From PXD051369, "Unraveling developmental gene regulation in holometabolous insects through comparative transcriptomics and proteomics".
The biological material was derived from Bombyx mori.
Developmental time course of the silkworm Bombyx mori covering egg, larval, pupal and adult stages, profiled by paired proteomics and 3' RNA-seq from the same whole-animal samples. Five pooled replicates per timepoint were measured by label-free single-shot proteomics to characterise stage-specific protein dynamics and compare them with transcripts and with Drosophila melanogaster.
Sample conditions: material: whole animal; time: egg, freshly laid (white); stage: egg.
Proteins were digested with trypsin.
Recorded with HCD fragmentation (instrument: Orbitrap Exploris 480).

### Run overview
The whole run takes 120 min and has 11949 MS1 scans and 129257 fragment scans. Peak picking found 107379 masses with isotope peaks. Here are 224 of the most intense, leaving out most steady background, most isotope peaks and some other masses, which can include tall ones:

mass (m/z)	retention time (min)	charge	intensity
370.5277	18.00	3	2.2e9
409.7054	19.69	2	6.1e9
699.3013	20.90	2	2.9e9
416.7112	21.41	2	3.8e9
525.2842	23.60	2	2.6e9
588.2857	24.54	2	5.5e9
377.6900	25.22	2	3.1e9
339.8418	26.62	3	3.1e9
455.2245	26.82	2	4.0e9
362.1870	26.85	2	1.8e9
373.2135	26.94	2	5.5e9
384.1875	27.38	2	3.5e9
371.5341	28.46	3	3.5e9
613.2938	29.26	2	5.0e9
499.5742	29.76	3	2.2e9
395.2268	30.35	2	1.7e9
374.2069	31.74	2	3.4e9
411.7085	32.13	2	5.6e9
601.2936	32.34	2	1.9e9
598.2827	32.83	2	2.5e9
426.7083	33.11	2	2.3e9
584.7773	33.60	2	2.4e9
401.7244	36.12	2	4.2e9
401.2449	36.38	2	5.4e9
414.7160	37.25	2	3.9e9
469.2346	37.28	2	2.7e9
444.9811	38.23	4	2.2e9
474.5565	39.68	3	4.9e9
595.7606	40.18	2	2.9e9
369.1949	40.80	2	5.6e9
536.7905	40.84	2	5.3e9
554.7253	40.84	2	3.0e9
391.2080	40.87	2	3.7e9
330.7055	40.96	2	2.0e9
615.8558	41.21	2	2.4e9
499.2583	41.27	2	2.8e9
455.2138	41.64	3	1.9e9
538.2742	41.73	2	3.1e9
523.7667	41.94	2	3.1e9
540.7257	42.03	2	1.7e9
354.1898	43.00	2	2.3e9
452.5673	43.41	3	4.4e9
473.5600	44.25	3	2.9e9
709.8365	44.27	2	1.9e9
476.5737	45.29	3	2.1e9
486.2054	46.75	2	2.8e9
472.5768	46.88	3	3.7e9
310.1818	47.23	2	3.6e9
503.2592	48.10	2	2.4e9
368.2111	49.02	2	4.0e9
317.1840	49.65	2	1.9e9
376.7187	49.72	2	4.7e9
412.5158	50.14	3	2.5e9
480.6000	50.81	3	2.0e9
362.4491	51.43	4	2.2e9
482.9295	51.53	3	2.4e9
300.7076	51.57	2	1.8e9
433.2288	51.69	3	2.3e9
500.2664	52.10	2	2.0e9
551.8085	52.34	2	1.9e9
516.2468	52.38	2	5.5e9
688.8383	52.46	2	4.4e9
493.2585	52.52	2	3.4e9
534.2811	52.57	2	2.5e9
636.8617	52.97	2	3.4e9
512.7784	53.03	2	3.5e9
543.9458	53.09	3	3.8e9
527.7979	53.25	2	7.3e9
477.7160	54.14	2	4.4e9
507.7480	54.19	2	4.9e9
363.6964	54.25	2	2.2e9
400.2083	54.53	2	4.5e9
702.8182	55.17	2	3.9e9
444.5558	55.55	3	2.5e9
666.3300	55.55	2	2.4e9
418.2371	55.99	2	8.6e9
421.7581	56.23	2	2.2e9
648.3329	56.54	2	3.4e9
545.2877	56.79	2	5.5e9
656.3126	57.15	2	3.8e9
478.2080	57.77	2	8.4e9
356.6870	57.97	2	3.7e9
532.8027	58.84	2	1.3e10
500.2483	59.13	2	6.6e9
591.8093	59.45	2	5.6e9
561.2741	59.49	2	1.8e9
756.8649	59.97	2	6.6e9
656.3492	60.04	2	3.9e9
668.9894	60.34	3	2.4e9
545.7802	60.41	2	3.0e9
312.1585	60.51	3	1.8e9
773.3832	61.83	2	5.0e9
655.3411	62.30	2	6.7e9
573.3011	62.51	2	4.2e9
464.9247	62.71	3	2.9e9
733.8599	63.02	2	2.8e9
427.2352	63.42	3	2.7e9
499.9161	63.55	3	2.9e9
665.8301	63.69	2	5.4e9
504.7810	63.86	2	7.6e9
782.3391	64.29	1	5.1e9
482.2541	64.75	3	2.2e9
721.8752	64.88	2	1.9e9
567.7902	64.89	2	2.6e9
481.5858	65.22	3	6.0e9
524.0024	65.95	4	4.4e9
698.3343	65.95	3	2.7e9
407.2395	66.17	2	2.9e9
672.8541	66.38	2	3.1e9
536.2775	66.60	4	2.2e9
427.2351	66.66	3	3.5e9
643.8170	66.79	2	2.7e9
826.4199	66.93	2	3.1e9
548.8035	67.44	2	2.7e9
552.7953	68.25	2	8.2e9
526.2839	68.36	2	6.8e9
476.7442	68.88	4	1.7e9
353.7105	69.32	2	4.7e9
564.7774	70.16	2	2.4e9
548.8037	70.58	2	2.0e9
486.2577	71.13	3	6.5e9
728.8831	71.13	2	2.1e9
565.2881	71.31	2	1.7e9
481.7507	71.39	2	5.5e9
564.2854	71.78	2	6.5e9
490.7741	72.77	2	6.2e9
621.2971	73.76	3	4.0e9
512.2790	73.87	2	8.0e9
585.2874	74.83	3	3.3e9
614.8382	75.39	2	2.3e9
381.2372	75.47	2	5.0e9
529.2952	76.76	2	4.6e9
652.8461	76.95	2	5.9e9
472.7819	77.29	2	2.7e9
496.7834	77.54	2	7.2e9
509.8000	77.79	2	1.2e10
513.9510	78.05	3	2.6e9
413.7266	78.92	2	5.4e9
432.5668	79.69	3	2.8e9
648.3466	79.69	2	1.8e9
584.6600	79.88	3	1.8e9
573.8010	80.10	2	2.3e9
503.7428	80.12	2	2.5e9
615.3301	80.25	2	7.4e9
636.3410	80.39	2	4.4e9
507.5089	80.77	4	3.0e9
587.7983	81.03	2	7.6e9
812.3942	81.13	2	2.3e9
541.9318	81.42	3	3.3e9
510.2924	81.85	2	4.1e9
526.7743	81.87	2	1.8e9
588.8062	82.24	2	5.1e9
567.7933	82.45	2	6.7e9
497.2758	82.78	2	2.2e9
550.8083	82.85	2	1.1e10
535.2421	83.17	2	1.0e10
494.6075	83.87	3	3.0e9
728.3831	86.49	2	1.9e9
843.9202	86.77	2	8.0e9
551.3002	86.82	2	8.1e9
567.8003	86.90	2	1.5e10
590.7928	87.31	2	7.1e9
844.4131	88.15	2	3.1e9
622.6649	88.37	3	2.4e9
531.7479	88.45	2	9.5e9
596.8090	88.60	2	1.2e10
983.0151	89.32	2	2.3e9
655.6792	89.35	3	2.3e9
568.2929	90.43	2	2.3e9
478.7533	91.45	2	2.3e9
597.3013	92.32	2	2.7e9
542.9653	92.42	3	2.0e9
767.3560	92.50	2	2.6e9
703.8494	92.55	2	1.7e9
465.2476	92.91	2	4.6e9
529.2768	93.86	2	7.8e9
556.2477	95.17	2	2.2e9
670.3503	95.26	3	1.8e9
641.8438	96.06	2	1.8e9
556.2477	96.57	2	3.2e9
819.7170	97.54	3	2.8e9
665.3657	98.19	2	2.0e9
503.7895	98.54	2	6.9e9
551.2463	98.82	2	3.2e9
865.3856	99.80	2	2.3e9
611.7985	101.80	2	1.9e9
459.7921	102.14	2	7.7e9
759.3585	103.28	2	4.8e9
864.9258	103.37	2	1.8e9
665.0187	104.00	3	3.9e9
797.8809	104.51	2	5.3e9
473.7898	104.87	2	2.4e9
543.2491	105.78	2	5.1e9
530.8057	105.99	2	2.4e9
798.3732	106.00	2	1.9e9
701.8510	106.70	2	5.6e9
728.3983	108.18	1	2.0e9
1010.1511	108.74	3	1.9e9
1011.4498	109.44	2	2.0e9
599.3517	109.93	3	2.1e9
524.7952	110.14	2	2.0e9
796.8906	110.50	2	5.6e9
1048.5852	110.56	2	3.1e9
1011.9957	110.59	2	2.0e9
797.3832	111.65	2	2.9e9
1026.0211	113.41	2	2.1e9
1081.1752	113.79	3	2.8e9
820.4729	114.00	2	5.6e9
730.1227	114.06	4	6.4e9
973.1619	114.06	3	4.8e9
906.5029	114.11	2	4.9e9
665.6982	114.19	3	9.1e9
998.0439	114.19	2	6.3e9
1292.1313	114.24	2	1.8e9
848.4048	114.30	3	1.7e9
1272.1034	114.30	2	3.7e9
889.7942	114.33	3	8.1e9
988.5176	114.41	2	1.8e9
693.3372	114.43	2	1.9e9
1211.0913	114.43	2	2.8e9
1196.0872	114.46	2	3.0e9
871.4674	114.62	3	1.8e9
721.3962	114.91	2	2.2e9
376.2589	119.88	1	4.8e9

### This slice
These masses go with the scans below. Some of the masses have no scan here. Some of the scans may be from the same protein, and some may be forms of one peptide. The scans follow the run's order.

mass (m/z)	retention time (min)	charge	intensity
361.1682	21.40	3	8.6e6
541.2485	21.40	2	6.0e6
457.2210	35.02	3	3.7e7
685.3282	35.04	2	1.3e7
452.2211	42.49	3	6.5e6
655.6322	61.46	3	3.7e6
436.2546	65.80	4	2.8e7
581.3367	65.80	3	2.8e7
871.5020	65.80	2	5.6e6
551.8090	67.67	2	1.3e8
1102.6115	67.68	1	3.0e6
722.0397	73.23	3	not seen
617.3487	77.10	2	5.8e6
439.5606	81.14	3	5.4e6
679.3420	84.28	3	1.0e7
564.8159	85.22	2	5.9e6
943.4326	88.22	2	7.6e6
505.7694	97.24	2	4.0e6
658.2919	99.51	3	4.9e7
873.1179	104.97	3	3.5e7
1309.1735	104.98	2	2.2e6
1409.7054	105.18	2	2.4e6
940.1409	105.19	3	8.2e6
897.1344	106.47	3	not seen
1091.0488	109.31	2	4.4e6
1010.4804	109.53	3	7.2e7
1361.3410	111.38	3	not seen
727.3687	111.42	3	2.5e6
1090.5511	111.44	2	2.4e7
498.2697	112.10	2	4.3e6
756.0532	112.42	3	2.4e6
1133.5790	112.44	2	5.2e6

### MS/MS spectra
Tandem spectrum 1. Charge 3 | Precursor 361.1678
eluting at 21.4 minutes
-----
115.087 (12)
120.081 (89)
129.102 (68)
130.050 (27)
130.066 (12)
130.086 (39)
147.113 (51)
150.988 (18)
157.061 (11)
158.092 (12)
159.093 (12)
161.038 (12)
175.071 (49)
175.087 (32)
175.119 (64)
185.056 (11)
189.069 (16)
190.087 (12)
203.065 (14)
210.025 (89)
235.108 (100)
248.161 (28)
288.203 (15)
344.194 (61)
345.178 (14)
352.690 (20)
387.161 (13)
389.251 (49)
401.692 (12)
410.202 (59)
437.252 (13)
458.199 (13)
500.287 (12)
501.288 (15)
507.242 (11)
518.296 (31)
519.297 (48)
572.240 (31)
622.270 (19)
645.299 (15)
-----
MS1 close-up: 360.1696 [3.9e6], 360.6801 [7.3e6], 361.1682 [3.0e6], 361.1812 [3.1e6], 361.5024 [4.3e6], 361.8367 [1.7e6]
Best hit: DFDRDANTK
P(correct): 99%
Competing matches: none found
From: Vanin C-terminal domain-containing protein (A0A8R2M9T4)
Peaks accounted for:
147.113  y1+
248.161  y2+
352.690  y6++
410.202  y7++
129.102  y1-H2O+
130.086  y1-NH3+
344.194  y3-H2O+
345.178  y3-NH3+
401.692  y7-NH3++
235.108  a2+
387.161  internal DRD
458.199  internal DRDA
120.081  Imm-F

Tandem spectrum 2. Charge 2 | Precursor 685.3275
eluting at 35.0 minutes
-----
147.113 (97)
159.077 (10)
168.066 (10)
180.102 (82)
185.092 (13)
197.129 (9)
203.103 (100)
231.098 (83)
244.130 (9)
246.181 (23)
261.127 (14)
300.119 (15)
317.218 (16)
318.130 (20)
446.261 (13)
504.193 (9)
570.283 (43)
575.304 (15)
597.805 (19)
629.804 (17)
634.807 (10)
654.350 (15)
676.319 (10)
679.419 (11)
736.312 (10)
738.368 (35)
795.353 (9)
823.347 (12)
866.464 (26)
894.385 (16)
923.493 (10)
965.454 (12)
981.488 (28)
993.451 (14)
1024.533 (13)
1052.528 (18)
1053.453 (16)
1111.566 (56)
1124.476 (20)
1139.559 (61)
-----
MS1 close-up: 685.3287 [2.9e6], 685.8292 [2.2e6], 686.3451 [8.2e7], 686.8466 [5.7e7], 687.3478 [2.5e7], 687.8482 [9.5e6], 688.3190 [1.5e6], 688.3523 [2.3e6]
Best hit: TESADKYEEAVK
P(correct): 99%
Competing matches: none found
From: Vanin C-terminal domain-containing protein (A0A8R2M9T4)
Peaks accounted for:
147.113  y1+
246.181  y2+
317.218  y3+
446.261  y4+
575.304  y5+
738.368  y6+
866.464  y7+
981.488  y8+
1052.528  y9+
1139.559  y10+
570.283  y10++
634.807  y11++
231.098  b2+
318.130  b3+
504.193  b5+
795.353  b7+
1124.476  b10+
300.119  b3-H2O+
203.103  a2+
676.319  p-H2O++
159.077  internal SA
244.130  internal DK

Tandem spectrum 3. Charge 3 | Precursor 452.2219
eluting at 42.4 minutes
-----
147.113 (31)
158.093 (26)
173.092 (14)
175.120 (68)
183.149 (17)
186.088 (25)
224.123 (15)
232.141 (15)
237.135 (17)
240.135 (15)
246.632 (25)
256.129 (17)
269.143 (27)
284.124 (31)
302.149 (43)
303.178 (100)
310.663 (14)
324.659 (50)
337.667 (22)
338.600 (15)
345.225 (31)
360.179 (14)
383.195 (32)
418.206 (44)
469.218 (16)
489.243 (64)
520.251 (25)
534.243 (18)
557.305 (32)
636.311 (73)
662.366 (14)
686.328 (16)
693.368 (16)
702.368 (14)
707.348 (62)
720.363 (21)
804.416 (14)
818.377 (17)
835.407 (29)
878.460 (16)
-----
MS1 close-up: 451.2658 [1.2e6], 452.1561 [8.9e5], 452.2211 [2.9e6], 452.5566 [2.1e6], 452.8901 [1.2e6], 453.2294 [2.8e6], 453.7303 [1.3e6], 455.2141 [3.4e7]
Best hit: none found

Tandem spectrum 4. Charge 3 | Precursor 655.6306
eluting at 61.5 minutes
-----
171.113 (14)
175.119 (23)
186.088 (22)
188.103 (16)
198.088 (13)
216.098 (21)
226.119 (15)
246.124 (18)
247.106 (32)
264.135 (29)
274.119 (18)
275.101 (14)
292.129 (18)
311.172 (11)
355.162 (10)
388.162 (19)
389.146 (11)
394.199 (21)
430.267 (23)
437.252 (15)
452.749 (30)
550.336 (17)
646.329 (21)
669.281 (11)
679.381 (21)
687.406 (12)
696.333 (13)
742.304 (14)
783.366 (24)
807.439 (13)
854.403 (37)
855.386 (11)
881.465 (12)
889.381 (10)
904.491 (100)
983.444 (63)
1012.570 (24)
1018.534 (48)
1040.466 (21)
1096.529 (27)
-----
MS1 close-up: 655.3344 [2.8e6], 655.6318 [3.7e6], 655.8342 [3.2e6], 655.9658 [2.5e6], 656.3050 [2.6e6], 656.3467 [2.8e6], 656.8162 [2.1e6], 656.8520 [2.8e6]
Best hit: GLQETVC[Carbamidomethyl]HGQLC[Carbamidomethyl]C[Carbamidomethyl]QFK
P(correct): 90%
Competing matches: none found
From: Vanin C-terminal domain-containing protein (A0A8R2M9T4)
Peaks accounted for:
742.304  y5+
855.386  y6+
983.444  y7+
1040.466  y8+
669.281  y10++
171.113  b2+
889.381  y14-NH3++
Further peaks fit a co-eluting peptide: QYNPQEIYVR [z=2] - y1+ 175.119, b2+ 292.129, y3+ 437.252, y4+ 550.336, y5+ 679.381, y6+ 807.439, y7+ 904.491, y8+ 1018.534

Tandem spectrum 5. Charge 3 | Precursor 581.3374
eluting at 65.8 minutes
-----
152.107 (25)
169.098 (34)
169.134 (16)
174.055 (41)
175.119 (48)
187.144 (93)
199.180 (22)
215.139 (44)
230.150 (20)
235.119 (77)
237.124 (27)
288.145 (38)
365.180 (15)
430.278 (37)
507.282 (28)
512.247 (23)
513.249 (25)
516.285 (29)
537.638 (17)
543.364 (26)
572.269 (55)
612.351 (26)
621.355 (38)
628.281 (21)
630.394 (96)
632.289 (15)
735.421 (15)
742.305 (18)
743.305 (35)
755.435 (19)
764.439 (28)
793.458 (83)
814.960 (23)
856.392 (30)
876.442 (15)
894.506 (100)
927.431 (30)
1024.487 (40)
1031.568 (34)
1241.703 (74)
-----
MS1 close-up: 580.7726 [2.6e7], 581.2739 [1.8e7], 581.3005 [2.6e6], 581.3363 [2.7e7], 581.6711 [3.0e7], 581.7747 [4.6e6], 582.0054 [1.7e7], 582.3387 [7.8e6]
Best hit: LTGTKPLHTYSLAALR
P(correct): 99%
Competing matches: none found
From: Vanin C-terminal domain-containing protein (A0A8R2M9T4)
Peaks accounted for:
175.119  y1+
430.278  y4+
543.364  y5+
630.394  y6+
793.458  y7+
894.506  y8+
1031.568  y9+
516.285  y9++
1241.703  y11+
621.355  y11++
764.439  y14++
814.960  y15++
215.139  b2+
507.282  y9-H2O++
612.351  y11-H2O++
755.435  y14-H2O++
187.144  a2+
230.150  internal TK

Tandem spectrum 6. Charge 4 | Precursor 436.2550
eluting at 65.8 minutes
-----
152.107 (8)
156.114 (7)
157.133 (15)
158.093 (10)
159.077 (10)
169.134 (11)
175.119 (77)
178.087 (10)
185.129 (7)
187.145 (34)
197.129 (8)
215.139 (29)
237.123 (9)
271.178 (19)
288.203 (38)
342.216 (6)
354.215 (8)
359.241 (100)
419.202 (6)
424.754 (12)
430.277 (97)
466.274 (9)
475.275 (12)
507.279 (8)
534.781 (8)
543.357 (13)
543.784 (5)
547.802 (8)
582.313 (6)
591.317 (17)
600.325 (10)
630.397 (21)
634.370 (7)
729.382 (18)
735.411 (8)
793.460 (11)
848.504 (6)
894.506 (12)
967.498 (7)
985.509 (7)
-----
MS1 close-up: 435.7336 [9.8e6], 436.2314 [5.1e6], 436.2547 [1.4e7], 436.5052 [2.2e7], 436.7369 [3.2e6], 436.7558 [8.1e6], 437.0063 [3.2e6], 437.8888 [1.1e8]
The same neutral mass as scan 5, at another charge and at about the same time. The peaks in common include that scan's b2+, y1+, y4+, y5+, y6+, y7+ and y8+.
Best hit: LTGTKPLHTYSLAALR
P(correct): 99%
Competing matches: none found
From: Vanin C-terminal domain-containing protein (A0A8R2M9T4)
Peaks accounted for:
175.119  y1+
288.203  y2+
359.241  y3+
430.277  y4+
543.357  y5+
630.397  y6+
793.460  y7+
894.506  y8+
215.139  b2+
848.504  b8+
424.754  b8++
475.275  b9++
600.325  b11++
158.093  y1-NH3+
271.178  y2-NH3+
342.216  y3-NH3+
507.279  y9-H2O++
197.129  b2-H2O+
466.274  b9-H2O++
547.802  b10-H2O++
591.317  b11-H2O++
187.145  a2+
157.133  internal LA-CO
159.077  internal TG
185.129  internal LA

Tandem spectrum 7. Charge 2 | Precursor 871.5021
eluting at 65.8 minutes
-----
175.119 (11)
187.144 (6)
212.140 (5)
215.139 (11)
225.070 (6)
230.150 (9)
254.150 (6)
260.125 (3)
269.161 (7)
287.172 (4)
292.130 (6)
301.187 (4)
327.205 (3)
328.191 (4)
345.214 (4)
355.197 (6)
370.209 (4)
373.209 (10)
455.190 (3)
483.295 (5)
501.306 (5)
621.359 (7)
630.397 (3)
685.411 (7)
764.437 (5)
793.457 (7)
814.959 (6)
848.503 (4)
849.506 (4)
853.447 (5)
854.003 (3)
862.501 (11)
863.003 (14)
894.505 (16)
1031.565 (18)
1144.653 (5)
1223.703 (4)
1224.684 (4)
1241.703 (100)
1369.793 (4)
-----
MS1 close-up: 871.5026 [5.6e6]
Same neutral mass as scan 5, at another charge and at about the same time. Shared peaks include that scan's y6+, y7+, y8+, y9+, y11+, y11++, y14++ and y15++.
Best hit: LTGTKPLHTYSLAALR
P(correct): 99%
Competing matches: none found
From: Vanin C-terminal domain-containing protein (A0A8R2M9T4)
Peaks accounted for:
175.119  y1+
630.397  y6+
793.457  y7+
894.505  y8+
1031.565  y9+
1144.653  y10+
1241.703  y11+
621.359  y11++
1369.793  y12+
685.411  y12++
764.437  y14++
814.959  y15++
215.139  b2+
373.209  b4+
501.306  b5+
848.503  b8+
1223.703  y11-H2O+
1224.684  y11-NH3+
254.150  b3-H2O+
355.197  b4-H2O+
483.295  b5-H2O+
187.144  a2+
345.214  a4+
862.501  p-H2O++
212.140  internal TK-H2O
230.150  internal TK
260.125  internal TGT
269.161  internal GTK-H2O
287.172  internal GTK
327.205  internal TKP
863.003  p-H2O++ 13C

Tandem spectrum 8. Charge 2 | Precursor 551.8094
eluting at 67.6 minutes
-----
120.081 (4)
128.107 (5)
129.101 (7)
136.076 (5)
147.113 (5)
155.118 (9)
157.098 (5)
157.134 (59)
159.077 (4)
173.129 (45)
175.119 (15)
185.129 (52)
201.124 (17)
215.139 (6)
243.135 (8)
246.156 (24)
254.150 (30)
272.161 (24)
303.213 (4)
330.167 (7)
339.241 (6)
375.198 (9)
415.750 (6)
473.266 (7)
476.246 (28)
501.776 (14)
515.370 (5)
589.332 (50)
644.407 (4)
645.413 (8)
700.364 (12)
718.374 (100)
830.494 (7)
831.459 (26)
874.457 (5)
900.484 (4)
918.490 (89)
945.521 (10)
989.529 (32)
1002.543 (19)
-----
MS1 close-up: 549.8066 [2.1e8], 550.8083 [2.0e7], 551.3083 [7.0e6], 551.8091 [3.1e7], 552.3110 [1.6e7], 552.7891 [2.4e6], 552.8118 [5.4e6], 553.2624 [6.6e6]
Best hit: LASIELTEAR
P(correct): 99%
Competing matches: none found
From: Vanin C-terminal domain-containing protein (A0A8R2M9T4)
Peaks accounted for:
175.119  y1+
246.156  y2+
375.198  y3+
476.246  y4+
589.332  y5+
718.374  y6+
831.459  y7+
918.490  y8+
989.529  y9+
185.129  b2+
272.161  b3+
700.364  y6-H2O+
900.484  y8-H2O+
254.150  b3-H2O+
157.134  a2+
159.077  internal AS
173.129  internal SI-CO
201.124  internal SI
215.139  internal LT
243.135  internal IE
330.167  internal SIE

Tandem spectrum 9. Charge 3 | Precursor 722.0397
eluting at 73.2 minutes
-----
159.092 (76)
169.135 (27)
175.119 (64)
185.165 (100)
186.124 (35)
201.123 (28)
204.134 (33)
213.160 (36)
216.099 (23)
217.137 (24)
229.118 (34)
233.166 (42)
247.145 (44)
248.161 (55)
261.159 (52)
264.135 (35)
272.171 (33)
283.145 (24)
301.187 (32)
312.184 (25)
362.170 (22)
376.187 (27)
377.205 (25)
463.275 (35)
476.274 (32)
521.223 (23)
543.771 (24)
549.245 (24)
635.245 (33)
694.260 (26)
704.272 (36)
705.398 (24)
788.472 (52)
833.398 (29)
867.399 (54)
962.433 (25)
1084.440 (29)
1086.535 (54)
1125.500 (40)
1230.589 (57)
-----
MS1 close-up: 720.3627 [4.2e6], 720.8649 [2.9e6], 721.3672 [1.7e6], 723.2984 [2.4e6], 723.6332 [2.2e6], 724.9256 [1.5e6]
Best hit: KAGLYIAAHLYEGVQC[Carbamidomethyl]QNK with an M+1 precursor
P(correct): 90%
Competing matches: none found
From: Vanin C-terminal domain-containing protein (A0A8R2M9T4)
Peaks accounted for:
261.159  y2+
549.245  y4+
833.398  y7+
962.433  y8+
1125.500  y9+
788.472  b8+
463.275  b9++

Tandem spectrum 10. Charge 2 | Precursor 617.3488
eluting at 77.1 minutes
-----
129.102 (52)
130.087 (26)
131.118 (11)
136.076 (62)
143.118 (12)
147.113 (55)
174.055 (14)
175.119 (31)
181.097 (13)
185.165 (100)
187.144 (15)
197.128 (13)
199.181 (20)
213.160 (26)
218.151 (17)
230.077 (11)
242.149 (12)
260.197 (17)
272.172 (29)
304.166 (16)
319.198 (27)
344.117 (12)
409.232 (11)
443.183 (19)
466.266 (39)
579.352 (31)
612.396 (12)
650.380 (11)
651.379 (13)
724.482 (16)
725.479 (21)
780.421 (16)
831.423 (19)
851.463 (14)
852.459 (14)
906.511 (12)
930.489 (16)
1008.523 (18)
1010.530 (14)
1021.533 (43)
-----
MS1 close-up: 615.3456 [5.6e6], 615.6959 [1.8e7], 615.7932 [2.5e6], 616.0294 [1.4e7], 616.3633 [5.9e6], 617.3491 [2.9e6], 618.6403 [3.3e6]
Best hit: VLDNNVIFTAK
P(correct): 99%
Competing matches: none found
From: Very-long-chain (3R)-3-hydroxyacyl-CoA dehydratase (101746115, A0A8R2AKG5)
Peaks accounted for:
147.113  y1+
218.151  y2+
319.198  y3+
466.266  y4+
579.352  y5+
906.511  y8+
1021.533  y9+
213.160  b2+
129.102  y1-H2O+
130.087  y1-NH3+
185.165  a2+
230.077  internal DN

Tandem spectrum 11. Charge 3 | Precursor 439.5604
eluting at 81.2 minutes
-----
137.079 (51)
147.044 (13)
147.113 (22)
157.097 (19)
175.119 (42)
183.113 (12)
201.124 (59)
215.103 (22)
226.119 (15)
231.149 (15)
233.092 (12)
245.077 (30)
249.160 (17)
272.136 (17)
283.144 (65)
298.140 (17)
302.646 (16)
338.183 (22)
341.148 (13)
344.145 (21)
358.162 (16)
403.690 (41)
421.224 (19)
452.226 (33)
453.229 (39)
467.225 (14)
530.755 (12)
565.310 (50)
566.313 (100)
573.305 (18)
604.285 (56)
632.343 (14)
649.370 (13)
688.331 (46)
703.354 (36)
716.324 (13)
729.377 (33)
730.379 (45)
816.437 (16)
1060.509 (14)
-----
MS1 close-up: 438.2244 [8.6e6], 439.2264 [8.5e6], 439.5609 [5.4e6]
Best hit: GVVDELVHEYR with an M+1 precursor
P(correct): 99%
Competing matches: none found
From: Tubulin gamma chain (A0A8R2AKW3)
Peaks accounted for:
175.119  y1+
338.183  y2+
467.225  y3+
604.285  y4+
302.646  y4++
703.354  y5+
816.437  y6+
1060.509  y8+
530.755  y8++
157.097  b2+
344.145  internal VDE
358.162  internal DEL

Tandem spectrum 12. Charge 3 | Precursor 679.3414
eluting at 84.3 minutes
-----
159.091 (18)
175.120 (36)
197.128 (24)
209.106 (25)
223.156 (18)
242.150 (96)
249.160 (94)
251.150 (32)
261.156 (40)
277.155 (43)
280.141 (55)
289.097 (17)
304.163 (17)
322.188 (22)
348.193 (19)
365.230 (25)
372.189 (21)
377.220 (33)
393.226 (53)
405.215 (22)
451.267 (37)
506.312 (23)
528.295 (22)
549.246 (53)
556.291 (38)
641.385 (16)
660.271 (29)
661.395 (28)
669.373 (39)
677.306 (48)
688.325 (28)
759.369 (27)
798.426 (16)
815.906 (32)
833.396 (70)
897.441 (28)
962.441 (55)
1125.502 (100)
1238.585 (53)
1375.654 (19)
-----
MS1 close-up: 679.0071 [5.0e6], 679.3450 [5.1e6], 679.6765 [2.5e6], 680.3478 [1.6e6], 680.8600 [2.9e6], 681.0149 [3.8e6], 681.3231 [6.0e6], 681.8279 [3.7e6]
Best hit: AGLYIAAHLYEGVQC[Carbamidomethyl]QNK with an M+1 precursor
P(correct): 99%
Competing matches: none found
From: Vanin C-terminal domain-containing protein (A0A8R2M9T4)
Peaks accounted for:
261.156  y2+
549.246  y4+
677.306  y5+
833.396  y7+
962.441  y8+
1125.502  y9+
1238.585  y10+
1375.654  y11+
688.325  y11++
759.369  y13++
815.906  y14++
897.441  y15++
242.150  b3+
405.215  b4+
372.189  y3-NH3+
528.295  b10-H2O++
377.220  a4+
209.106  internal AH
223.156  internal HL-CO
249.160  internal LY-CO
251.150  internal HL
277.155  internal LY
280.141  internal AAH
289.097  internal QC[Carbamidomethyl]
322.188  internal AHL
348.193  internal YIA
393.226  internal IAAH

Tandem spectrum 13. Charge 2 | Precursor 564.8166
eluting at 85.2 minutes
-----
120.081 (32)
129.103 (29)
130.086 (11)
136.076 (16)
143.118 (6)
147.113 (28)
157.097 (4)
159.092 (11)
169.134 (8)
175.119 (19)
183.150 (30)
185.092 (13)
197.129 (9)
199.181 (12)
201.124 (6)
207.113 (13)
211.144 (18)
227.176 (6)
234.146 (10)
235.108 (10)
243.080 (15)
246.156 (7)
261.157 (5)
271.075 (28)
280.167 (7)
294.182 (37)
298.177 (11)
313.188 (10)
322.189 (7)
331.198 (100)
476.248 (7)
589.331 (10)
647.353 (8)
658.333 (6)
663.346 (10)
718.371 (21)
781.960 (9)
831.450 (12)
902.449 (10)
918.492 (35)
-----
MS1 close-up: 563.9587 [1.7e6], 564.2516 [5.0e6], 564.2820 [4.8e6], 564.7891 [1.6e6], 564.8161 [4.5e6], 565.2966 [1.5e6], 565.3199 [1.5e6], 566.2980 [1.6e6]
Compared with scan 8, this peptide measures about 26.01 Da heavier. Recurring here: that scan's y1+, y2+, y4+, y5+, y6+, y7+ and y8+. Shifted by that mass: scan 8's b2+ to 211.144, b3+ to 298.177.
Best hit: [Delta:H(2)C(2)]-LASIELTEAR
P(correct): 75%
Competing matches: none found
From: Vanin C-terminal domain-containing protein (A0A8R2M9T4), if the peptide is right
Peaks accounted for:
175.119  y1+
246.156  y2+
476.248  y4+
589.331  y5+
718.371  y6+
831.450  y7+
918.492  y8+
211.144  b2+
298.177  b3+
280.167  b3-H2O+
183.150  a2+

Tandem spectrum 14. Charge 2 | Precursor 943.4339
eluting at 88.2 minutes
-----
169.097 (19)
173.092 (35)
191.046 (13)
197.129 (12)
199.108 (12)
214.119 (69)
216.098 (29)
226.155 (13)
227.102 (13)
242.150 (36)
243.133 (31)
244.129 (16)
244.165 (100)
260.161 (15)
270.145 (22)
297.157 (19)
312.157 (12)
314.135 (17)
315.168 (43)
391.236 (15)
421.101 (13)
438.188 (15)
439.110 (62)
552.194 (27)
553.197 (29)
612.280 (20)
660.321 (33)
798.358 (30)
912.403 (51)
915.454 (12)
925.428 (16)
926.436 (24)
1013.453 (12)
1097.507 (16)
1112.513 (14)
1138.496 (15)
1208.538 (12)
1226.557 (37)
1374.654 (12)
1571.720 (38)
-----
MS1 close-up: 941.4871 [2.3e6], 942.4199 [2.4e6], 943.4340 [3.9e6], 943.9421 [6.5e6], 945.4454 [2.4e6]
Best hit: AAATPDYVHWNPESSQI
P(correct): 90%
Competing matches: none found
From: Tubulin gamma chain (A0A8R2AKW3)
Peaks accounted for:
260.161  y2+
660.321  y6+
1097.507  y9+
1571.720  y13+
214.119  b3+
315.168  b4+
926.436  b9+
1112.513  b10+
1226.557  b11+
242.150  y2-H2O+
243.133  y2-NH3+
297.157  b4-H2O+
1208.538  b11-H2O+
244.129  internal AAT
270.145  internal ATP
314.135  internal TPD
438.188  internal HWN
612.280  internal PDYVH
798.358  internal PDYVHW

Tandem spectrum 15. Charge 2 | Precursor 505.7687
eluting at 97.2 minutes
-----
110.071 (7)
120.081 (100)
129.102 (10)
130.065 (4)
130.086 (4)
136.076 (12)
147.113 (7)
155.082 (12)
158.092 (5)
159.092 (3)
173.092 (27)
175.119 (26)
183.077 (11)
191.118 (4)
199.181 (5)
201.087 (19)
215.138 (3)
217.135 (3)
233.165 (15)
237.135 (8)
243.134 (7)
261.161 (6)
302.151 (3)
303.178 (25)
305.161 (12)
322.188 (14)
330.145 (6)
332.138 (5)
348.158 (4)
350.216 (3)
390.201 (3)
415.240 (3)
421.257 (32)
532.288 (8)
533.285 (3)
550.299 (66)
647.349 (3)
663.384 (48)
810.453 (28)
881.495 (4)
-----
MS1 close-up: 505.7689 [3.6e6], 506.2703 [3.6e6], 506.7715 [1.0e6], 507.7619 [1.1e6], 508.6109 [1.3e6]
Best hit: EAFLEVFR
P(correct): 99%
Competing matches: none found
From: Tubulin gamma chain (A0A8R2AKW3)
Peaks accounted for:
175.119  y1+
322.188  y2+
421.257  y3+
550.299  y4+
663.384  y5+
810.453  y6+
881.495  y7+
201.087  b2+
348.158  b3+
158.092  y1-NH3+
305.161  y2-NH3+
532.288  y4-H2O+
183.077  b2-H2O+
330.145  b3-H2O+
173.092  a2+
215.138  internal LE-CO
233.165  internal FL-CO
243.134  internal LE
261.161  internal FL
390.201  internal FLE
120.081  Imm-F

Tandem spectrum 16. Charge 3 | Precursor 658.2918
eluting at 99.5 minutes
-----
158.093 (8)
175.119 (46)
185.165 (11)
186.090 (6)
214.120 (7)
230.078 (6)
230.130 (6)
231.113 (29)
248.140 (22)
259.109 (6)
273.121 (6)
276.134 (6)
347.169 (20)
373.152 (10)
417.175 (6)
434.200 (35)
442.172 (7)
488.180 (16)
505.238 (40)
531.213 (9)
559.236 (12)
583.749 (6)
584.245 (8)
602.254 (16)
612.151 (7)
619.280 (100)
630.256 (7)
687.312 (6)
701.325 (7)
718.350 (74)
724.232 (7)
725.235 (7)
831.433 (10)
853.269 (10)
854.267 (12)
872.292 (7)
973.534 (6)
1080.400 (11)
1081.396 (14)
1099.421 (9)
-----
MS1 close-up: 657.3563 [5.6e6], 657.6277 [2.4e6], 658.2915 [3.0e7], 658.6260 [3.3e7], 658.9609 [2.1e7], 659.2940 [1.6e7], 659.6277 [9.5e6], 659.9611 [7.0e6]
Best hit: no peptide assigned

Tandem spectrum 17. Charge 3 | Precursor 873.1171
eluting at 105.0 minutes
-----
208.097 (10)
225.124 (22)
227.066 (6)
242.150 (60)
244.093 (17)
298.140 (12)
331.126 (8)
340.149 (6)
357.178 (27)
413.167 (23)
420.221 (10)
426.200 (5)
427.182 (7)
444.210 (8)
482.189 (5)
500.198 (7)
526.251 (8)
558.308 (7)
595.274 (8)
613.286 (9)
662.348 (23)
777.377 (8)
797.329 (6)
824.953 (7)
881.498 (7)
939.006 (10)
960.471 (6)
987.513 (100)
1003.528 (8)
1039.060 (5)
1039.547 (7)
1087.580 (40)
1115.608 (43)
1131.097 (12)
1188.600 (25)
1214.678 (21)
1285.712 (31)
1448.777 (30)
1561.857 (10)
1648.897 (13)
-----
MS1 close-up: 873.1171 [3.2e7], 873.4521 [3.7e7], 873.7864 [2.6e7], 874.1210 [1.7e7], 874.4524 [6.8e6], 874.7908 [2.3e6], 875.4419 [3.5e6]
Best hit: LQDSPAEDLSLYAVKPLDLESASR
P(correct): 99%
Competing matches: none found
From: Vanin C-terminal domain-containing protein (A0A8R2M9T4)
Peaks accounted for:
420.221  y4+
662.348  y6+
777.377  y7+
987.513  y9+
1115.608  y10+
558.308  y10++
1214.678  y11+
1285.712  y12+
1448.777  y13+
1561.857  y14+
1648.897  y15+
824.953  y15++
881.498  y16++
939.006  y17++
1003.528  y18++
1087.580  y20++
1131.097  y21++
1188.600  y22++
242.150  b2+
357.178  b3+
444.210  b4+
225.124  b2-NH3+
340.149  b3-NH3+
426.200  b4-H2O+
427.182  b4-NH3+
595.274  b6-NH3+
244.093  internal QD
298.140  internal PAE
331.126  internal QDS
413.167  internal PAED
526.251  internal PAEDL
613.286  internal PAEDLS

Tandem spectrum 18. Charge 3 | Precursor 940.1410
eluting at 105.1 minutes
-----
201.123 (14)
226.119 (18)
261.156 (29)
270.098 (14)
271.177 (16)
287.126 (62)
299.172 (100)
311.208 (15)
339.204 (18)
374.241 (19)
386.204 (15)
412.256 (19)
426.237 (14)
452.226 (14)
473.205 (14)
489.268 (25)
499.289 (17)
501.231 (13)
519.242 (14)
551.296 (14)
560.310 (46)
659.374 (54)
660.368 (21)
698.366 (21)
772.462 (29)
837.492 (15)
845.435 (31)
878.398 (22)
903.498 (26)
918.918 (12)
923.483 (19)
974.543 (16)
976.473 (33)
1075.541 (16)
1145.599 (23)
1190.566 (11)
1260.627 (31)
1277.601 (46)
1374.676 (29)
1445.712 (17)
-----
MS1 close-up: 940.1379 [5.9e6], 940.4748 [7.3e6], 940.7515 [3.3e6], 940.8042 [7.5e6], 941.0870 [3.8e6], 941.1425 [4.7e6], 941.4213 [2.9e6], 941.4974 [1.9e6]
Best hit: ANIISPAGIYASGSAANN[Deamidated]GNAMIVADLNK
P(correct): 95%
Competing matches: none found
From: Vanin C-terminal domain-containing protein (A0A8R2M9T4)
Peaks accounted for:
261.156  y2+
374.241  y3+
489.268  y4+
560.310  y5+
659.374  y6+
772.462  y7+
903.498  y8+
974.543  y9+
1145.599  y11+
1260.627  y12+
1374.676  y13+
1445.712  y14+
299.172  b3+
412.256  b4+
499.289  b5+
837.492  b9+
271.177  a3+
201.123  internal IS
226.119  internal PAG
339.204  internal PAGI

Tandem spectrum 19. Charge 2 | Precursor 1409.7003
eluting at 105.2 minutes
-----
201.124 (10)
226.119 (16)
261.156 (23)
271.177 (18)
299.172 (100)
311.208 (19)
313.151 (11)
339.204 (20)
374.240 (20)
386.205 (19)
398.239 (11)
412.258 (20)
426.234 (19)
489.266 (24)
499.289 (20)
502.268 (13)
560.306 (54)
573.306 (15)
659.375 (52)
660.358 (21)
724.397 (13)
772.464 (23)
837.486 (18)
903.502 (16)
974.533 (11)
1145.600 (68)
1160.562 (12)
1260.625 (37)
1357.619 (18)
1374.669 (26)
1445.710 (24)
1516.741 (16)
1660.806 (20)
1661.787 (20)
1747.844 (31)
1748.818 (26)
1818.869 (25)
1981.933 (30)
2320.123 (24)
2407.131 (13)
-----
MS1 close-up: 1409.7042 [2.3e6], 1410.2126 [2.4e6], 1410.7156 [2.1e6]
The same neutral mass as scan 18, at another charge and at about the same time. Shared peaks include scan 18's y6+, y7+, y8+, y9+, y11+, y12+, y13+ and y14+.
Best hit: ANIISPAGIYASGSAANN[Deamidated]GNAMIVADLNK
P(correct): 98%
Competing matches: none found
From: Vanin C-terminal domain-containing protein (A0A8R2M9T4)
Peaks accounted for:
261.156  y2+
374.240  y3+
489.266  y4+
560.306  y5+
659.375  y6+
772.464  y7+
903.502  y8+
974.533  y9+
1145.600  y11+
1260.625  y12+
1374.669  y13+
1445.710  y14+
1516.741  y15+
1660.806  y17+
1747.844  y18+
1818.869  y19+
1981.933  y20+
2320.123  y24+
1160.562  y24++
2407.131  y25+
299.172  b3+
412.258  b4+
499.289  b5+
724.397  b8+
837.486  b9+
271.177  a3+
201.124  internal IS
226.119  internal PAG
313.151  internal SPAG
339.204  internal PAGI
502.268  internal PAGIY
573.306  internal PAGIYA

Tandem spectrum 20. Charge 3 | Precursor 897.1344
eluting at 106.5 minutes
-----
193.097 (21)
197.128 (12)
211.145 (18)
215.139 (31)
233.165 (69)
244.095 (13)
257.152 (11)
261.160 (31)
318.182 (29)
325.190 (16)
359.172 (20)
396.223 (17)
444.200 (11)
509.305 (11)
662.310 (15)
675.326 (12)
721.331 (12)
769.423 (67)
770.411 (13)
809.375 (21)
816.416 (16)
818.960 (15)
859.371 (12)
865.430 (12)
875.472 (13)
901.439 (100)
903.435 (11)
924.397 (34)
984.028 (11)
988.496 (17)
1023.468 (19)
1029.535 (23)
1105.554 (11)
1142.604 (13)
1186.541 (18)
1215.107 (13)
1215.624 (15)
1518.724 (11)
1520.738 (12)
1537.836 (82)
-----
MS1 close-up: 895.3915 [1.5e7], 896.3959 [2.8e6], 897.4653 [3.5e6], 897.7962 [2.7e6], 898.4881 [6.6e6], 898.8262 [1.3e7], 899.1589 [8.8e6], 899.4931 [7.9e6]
Best hit: FLGYENSELVPLNALKPSLGNEER
P(correct): 90%
Competing matches: none found
From: Tudor domain-containing protein (A0A8R1WK89)
Peaks accounted for:
901.439  y8+
1029.535  y9+
1537.836  y14+
769.423  y14++
818.960  y15++
1215.107  y22++
261.160  b2+
318.182  b3+
233.165  a2+
197.128  internal VP
211.145  internal PL
244.095  internal EN
325.190  internal PLN
396.223  internal PLNA
509.305  internal PLNAL

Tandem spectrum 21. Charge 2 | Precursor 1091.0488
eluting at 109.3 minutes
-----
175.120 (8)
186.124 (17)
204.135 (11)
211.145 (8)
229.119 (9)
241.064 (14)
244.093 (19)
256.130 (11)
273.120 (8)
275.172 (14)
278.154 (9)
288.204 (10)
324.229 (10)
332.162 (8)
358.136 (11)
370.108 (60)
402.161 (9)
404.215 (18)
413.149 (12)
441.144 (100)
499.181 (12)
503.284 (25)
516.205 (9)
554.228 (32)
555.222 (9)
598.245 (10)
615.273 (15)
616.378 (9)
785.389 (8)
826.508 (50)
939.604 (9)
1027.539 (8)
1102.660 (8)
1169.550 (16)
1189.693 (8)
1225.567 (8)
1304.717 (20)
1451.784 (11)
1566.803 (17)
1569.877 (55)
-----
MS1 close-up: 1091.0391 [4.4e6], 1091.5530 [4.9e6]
Best hit: SANENVDFN[Deamidated]SYLPLIVEAGK
P(correct): 90%
Competing matches: none found
From: Vanin C-terminal domain-containing protein (A0A8R2M9T4)
Peaks accounted for:
204.135  y2+
275.172  y3+
404.215  y4+
503.284  y5+
616.378  y6+
826.508  y8+
939.604  y9+
1102.660  y10+
1189.693  y11+
1304.717  y12+
1451.784  y13+
1566.803  y14+
273.120  b3+
402.161  b4+
516.205  b5+
615.273  b6+
186.124  y2-H2O+
499.181  b5-NH3+
598.245  b6-NH3+
324.229  internal LPL
358.136  internal NEN

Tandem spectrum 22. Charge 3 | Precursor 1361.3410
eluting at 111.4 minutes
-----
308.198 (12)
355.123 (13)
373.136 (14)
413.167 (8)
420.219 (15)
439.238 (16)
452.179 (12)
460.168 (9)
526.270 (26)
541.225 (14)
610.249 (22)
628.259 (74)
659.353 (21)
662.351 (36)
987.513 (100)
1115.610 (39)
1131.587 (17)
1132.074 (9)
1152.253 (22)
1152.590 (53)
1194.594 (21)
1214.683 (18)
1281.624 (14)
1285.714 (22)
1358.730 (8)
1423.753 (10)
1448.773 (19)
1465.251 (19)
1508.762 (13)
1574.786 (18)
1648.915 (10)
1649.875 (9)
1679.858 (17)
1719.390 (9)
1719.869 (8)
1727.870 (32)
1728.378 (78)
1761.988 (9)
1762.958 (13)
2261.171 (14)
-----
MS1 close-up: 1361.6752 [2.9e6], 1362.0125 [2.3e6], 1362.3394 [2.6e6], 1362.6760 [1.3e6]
Compared with scan 17, this peptide measures about 1464.67 Da heavier. The peaks in common include that scan's y4+, y6+, y9+, y10+, y11+, y12+, y13+ and y15+.
Best hit: EGADPASPPIMSPSQLQDSPAEDLSLYAVKPLDLESASR
P(correct): 90%
Competing matches: none found
From: Vanin C-terminal domain-containing protein (A0A8R2M9T4)
Peaks accounted for:
420.219  y4+
662.351  y6+
987.513  y9+
1115.610  y10+
1214.683  y11+
1285.714  y12+
1448.773  y13+
1648.915  y15+
1761.988  y16+
2261.171  y21+
1465.251  y27++
1508.762  y28++
1727.870  y32++
373.136  b4+
541.225  b6+
628.259  b7+
1719.390  y32-NH3++
355.123  b4-H2O+
452.179  b5-H2O+
610.249  b7-H2O+
308.198  internal PPI
413.167  internal PAED
439.238  internal PPIM
526.270  internal PPIMS
1728.378  y32++ 13C

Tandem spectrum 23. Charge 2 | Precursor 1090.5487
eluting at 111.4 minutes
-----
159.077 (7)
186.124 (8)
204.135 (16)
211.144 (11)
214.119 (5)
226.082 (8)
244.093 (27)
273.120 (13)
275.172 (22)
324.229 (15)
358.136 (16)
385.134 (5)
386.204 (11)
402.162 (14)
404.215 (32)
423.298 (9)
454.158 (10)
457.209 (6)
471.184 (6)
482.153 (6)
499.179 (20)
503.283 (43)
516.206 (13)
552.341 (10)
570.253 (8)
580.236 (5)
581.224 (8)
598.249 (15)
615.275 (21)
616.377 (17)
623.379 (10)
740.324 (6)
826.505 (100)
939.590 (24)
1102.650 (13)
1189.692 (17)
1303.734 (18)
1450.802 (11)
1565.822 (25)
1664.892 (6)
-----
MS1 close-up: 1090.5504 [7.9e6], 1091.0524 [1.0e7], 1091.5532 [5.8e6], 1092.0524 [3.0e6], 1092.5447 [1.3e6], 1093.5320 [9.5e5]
Relative to scan 21, this peptide measures about 1.00 Da lighter. Recurring here: that scan's y2+, y3+, y4+, y5+, y8+, y9+, y10+ and y11+. Shifted by that mass: scan 21's y12+ to 1303.734, y13+ to 1450.802, y14+ to 1565.822.
Best hit: SANENVDFNSYLPLIVEAGK
P(correct): 99%
Competing matches: none found
From: Vanin C-terminal domain-containing protein (A0A8R2M9T4)
Peaks accounted for:
204.135  y2+
275.172  y3+
404.215  y4+
503.283  y5+
826.505  y8+
939.590  y9+
1102.650  y10+
1189.692  y11+
1303.734  y12+
1450.802  y13+
1565.822  y14+
1664.892  y15+
159.077  b2+
273.120  b3+
402.162  b4+
516.206  b5+
615.275  b6+
186.124  y2-H2O+
386.204  y4-H2O+
385.134  b4-NH3+
499.179  b5-NH3+
598.249  b6-NH3+
211.144  internal LP
214.119  internal NV
226.082  internal NE-H2O
244.093  internal NE
324.229  internal LPL
358.136  internal NEN
423.298  internal PLIV
552.341  internal PLIVE
623.379  internal PLIVEA

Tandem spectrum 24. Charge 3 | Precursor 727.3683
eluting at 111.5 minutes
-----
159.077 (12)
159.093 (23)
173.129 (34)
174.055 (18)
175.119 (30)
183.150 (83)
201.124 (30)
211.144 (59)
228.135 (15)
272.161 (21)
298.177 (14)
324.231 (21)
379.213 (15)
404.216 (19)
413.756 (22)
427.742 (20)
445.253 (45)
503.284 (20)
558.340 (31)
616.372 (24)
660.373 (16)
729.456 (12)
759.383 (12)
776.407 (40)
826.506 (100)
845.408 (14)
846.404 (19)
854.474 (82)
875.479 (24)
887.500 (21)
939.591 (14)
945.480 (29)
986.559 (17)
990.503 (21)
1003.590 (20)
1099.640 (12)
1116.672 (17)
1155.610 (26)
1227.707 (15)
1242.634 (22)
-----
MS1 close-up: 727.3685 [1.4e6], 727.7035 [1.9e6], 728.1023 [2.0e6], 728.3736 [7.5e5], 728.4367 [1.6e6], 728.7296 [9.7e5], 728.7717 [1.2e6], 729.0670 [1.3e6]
Same neutral mass as scan 23, at another charge and at about the same time. Recurring here: that scan's b2+, y4+, y5+, y8+ and y9+.
Best hit: SANENVDFNSYLPLIVEAGK
P(correct): 90%
Competing matches: none found
From: Vanin C-terminal domain-containing protein (A0A8R2M9T4)
Peaks accounted for:
404.216  y4+
503.284  y5+
616.372  y6+
729.456  y7+
826.506  y8+
413.756  y8++
939.591  y9+
159.077  b2+
324.231  internal LPL
Further peaks fit a co-eluting peptide: IKPEDIPPLLLVPPPSLSTR [z=3] - y1+ 175.119, y6+ 660.373, y8+ 854.474, b9+ 1003.590, b10+ 1116.672

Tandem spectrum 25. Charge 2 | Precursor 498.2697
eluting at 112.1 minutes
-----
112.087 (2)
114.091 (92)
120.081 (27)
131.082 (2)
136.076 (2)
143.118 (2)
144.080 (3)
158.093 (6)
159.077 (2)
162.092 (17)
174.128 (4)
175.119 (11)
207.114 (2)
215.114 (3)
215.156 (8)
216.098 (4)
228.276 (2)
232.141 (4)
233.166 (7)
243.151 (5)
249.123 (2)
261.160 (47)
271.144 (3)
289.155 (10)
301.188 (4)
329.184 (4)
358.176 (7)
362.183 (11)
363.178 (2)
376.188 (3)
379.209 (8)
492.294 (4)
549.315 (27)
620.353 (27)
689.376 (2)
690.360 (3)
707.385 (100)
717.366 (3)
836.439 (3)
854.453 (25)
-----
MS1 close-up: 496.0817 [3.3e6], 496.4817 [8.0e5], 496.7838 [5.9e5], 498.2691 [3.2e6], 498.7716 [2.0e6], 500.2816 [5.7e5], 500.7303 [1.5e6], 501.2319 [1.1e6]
Best hit: [Acetyl]-VFSAGIFGR
P(correct): 80%
Competing matches: none found
From: Vanin C-terminal domain-containing protein (A0A8R2M9T4), if the peptide is right
Peaks accounted for:
175.119  y1+
232.141  y2+
379.209  y3+
492.294  y4+
549.315  y5+
620.353  y6+
707.385  y7+
854.453  y8+
289.155  b2+
376.188  b3+
158.093  y1-NH3+
215.114  y2-NH3+
362.183  y3-NH3+
689.376  y7-H2O+
690.360  y7-NH3+
836.439  y8-H2O+
271.144  b2-H2O+
358.176  b3-H2O+
114.091  a1+
261.160  a2+
131.082  internal SA-CO
159.077  internal SA
216.098  internal SAG
329.184  internal SAGI
112.087  Imm-R-NH3
120.081  Imm-F

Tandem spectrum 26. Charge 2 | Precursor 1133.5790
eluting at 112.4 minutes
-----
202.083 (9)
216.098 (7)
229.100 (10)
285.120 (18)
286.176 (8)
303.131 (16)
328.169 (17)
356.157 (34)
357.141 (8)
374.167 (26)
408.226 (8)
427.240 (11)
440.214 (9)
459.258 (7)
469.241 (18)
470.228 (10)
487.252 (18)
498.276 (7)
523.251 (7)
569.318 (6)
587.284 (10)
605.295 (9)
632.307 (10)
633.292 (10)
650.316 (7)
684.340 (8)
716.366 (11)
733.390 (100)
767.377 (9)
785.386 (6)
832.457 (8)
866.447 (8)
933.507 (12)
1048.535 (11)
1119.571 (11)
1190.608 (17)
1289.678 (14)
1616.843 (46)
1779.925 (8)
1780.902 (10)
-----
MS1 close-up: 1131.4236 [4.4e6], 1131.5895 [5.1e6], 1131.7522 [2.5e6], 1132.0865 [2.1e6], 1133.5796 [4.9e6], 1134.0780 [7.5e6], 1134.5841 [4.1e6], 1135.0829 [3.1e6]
Best hit: SNTALYPMVVAADTVPLDNFK
P(correct): 99%
Competing matches: none found
From: Vanin C-terminal domain-containing protein (A0A8R2M9T4)
Peaks accounted for:
408.226  y3+
523.251  y4+
733.390  y6+
832.457  y7+
933.507  y8+
1048.535  y9+
1119.571  y10+
1190.608  y11+
1289.678  y12+
1616.843  y15+
202.083  b2+
303.131  b3+
374.167  b4+
487.252  b5+
650.316  b6+
716.366  y6-NH3+
285.120  b3-H2O+
356.157  b4-H2O+
357.141  b4-NH3+
469.241  b5-H2O+
470.228  b5-NH3+
632.307  b6-H2O+
633.292  b6-NH3+
459.258  a5+
216.098  internal NT
229.100  internal PM
286.176  internal TAL
328.169  internal PMV
427.240  internal PMVV
440.214  internal PLDN
498.276  internal PMVVA
587.284  internal PLDNF

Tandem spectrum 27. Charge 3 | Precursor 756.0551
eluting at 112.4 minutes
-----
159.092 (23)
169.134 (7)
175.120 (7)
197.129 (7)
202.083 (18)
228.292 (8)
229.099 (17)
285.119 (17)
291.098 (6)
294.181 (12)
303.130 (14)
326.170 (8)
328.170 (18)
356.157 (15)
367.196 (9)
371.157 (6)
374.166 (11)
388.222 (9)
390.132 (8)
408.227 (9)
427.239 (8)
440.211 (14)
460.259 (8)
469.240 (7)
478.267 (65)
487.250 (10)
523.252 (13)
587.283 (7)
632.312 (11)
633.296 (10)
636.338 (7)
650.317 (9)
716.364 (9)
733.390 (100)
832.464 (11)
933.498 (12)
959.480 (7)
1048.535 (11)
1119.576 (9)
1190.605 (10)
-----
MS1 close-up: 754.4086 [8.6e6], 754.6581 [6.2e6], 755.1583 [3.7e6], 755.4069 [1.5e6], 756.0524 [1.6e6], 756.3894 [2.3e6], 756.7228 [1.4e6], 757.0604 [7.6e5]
The same neutral mass as scan 26, at another charge and at about the same time. Recurring here: scan 26's y3+, y4+, y6+, y7+, y8+, y9+, y10+ and y11+.
Best hit: SNTALYPMVVAADTVPLDNFK
P(correct): 99%
Competing matches: none found
From: Vanin C-terminal domain-containing protein (A0A8R2M9T4)
Peaks accounted for:
294.181  y2+
408.227  y3+
523.252  y4+
636.338  y5+
733.390  y6+
367.196  y6++
832.464  y7+
933.498  y8+
1048.535  y9+
1119.576  y10+
1190.605  y11+
202.083  b2+
303.130  b3+
374.166  b4+
487.250  b5+
650.317  b6+
716.364  y6-NH3+
285.119  b3-H2O+
356.157  b4-H2O+
469.240  b5-H2O+
632.312  b6-H2O+
633.296  b6-NH3+
959.480  b9-H2O+
169.134  internal VP-CO
197.129  internal VP
229.099  internal PM
326.170  internal PLD
328.170  internal PMV
427.239  internal PMVV
587.283  internal PLDNF

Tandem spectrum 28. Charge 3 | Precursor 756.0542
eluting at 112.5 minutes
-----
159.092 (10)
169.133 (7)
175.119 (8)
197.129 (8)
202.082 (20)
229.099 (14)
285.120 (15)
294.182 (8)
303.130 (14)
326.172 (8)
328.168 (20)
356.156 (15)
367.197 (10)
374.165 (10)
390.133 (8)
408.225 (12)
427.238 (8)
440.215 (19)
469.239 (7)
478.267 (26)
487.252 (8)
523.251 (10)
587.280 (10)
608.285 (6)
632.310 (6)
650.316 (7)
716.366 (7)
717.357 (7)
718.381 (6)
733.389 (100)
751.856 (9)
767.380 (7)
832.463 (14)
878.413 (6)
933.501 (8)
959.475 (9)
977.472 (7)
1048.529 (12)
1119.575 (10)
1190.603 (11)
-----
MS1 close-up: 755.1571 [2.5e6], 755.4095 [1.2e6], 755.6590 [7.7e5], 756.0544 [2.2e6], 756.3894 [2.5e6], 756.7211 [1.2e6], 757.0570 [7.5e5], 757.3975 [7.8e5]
The same neutral mass as scan 26, in a different charge state and at about the same time. Shared peaks include scan 26's y3+, y4+, y6+, y7+, y8+, y9+, y10+ and y11+.
Best hit: SNTALYPMVVAADTVPLDNFK
P(correct): 99%
Competing matches: none found
From: Vanin C-terminal domain-containing protein (A0A8R2M9T4)
Peaks accounted for:
294.182  y2+
408.225  y3+
523.251  y4+
733.389  y6+
367.197  y6++
832.463  y7+
933.501  y8+
1048.529  y9+
1119.575  y10+
1190.603  y11+
202.082  b2+
303.130  b3+
374.165  b4+
487.252  b5+
650.316  b6+
878.413  b8+
977.472  b9+
716.366  y6-NH3+
285.120  b3-H2O+
356.156  b4-H2O+
469.239  b5-H2O+
632.310  b6-H2O+
959.475  b9-H2O+
169.133  internal VP-CO
197.129  internal VP
229.099  internal PM
326.172  internal PLD
328.168  internal PMV
427.238  internal PMVV
440.215  internal PLDN
587.280  internal PLDNF

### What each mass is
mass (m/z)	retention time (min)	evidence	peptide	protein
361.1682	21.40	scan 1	DFDRDANTK	Vanin C-terminal domain-containing protein (A0A8R2M9T4)
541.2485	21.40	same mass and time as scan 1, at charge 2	DFDRDANTK	Vanin C-terminal domain-containing protein (A0A8R2M9T4)
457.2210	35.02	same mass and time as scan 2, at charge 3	TESADKYEEAVK	Vanin C-terminal domain-containing protein (A0A8R2M9T4)
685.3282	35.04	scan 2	TESADKYEEAVK	Vanin C-terminal domain-containing protein (A0A8R2M9T4)
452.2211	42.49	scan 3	unknown	-
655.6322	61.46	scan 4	GLQETVC[Carbamidomethyl]HGQLC[Carbamidomethyl]C[Carbamidomethyl]QFK	Vanin C-terminal domain-containing protein (A0A8R2M9T4)
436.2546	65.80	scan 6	LTGTKPLHTYSLAALR	Vanin C-terminal domain-containing protein (A0A8R2M9T4)
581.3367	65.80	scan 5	LTGTKPLHTYSLAALR	Vanin C-terminal domain-containing protein (A0A8R2M9T4)
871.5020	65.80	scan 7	LTGTKPLHTYSLAALR	Vanin C-terminal domain-containing protein (A0A8R2M9T4)
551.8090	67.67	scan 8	LASIELTEAR	Vanin C-terminal domain-containing protein (A0A8R2M9T4)
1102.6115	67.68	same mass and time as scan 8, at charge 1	LASIELTEAR	Vanin C-terminal domain-containing protein (A0A8R2M9T4)
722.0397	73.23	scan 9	KAGLYIAAHLYEGVQC[Carbamidomethyl]QNK with an M+1 precursor	Vanin C-terminal domain-containing protein (A0A8R2M9T4)
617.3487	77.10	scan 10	VLDNNVIFTAK	Very-long-chain (3R)-3-hydroxyacyl-CoA dehydratase (A0A8R2AKG5)
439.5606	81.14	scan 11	GVVDELVHEYR with an M+1 precursor	Tubulin gamma chain (A0A8R2AKW3)
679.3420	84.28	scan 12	AGLYIAAHLYEGVQC[Carbamidomethyl]QNK with an M+1 precursor	Vanin C-terminal domain-containing protein (A0A8R2M9T4)
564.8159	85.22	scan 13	[Delta:H(2)C(2)]-LASIELTEAR (uncertain)	Vanin C-terminal domain-containing protein (A0A8R2M9T4), if the peptide is right
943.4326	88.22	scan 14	AAATPDYVHWNPESSQI	Tubulin gamma chain (A0A8R2AKW3)
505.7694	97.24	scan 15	EAFLEVFR	Tubulin gamma chain (A0A8R2AKW3)
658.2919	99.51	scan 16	unknown	-
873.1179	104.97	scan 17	LQDSPAEDLSLYAVKPLDLESASR	Vanin C-terminal domain-containing protein (A0A8R2M9T4)
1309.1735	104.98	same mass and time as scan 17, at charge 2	LQDSPAEDLSLYAVKPLDLESASR	Vanin C-terminal domain-containing protein (A0A8R2M9T4)
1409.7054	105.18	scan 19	ANIISPAGIYASGSAANN[Deamidated]GNAMIVADLNK	Vanin C-terminal domain-containing protein (A0A8R2M9T4)
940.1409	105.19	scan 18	ANIISPAGIYASGSAANN[Deamidated]GNAMIVADLNK	Vanin C-terminal domain-containing protein (A0A8R2M9T4)
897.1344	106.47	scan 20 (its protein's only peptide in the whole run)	FLGYENSELVPLNALKPSLGNEER	Tudor domain-containing protein (A0A8R1WK89) (rests on one peptide)
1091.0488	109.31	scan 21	SANENVDFN[Deamidated]SYLPLIVEAGK	Vanin C-terminal domain-containing protein (A0A8R2M9T4)
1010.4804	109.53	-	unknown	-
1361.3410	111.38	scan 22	EGADPASPPIMSPSQLQDSPAEDLSLYAVKPLDLESASR	Vanin C-terminal domain-containing protein (A0A8R2M9T4)
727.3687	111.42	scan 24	SANENVDFNSYLPLIVEAGK	Vanin C-terminal domain-containing protein (A0A8R2M9T4)
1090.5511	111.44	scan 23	SANENVDFNSYLPLIVEAGK	Vanin C-terminal domain-containing protein (A0A8R2M9T4)
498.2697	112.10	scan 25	[Acetyl]-VFSAGIFGR (uncertain)	Vanin C-terminal domain-containing protein (A0A8R2M9T4), if the peptide is right
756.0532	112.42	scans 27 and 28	SNTALYPMVVAADTVPLDNFK	Vanin C-terminal domain-containing protein (A0A8R2M9T4)
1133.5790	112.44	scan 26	SNTALYPMVVAADTVPLDNFK	Vanin C-terminal domain-containing protein (A0A8R2M9T4)

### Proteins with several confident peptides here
- Scans 1, 2, 4, 5, 6, 7, 8, 9, 12, 17, 18, 19, 21, 22, 23, 24, 26, 27 and 28: 12 peptides of Vanin C-terminal domain-containing protein (A0A8R2M9T4). These scans cover residues 29-48, 62-73, 81-99, 196-279, 284-299, 353-373, 383-392 and 402-410 of its 456 residues. Scans 13 and 25 may belong here too.
- Scans 11, 14 and 15: 3 peptides of Tubulin gamma chain (A0A8R2AKW3). These scans cover residues 405-412 and 429-456 of its 456 residues.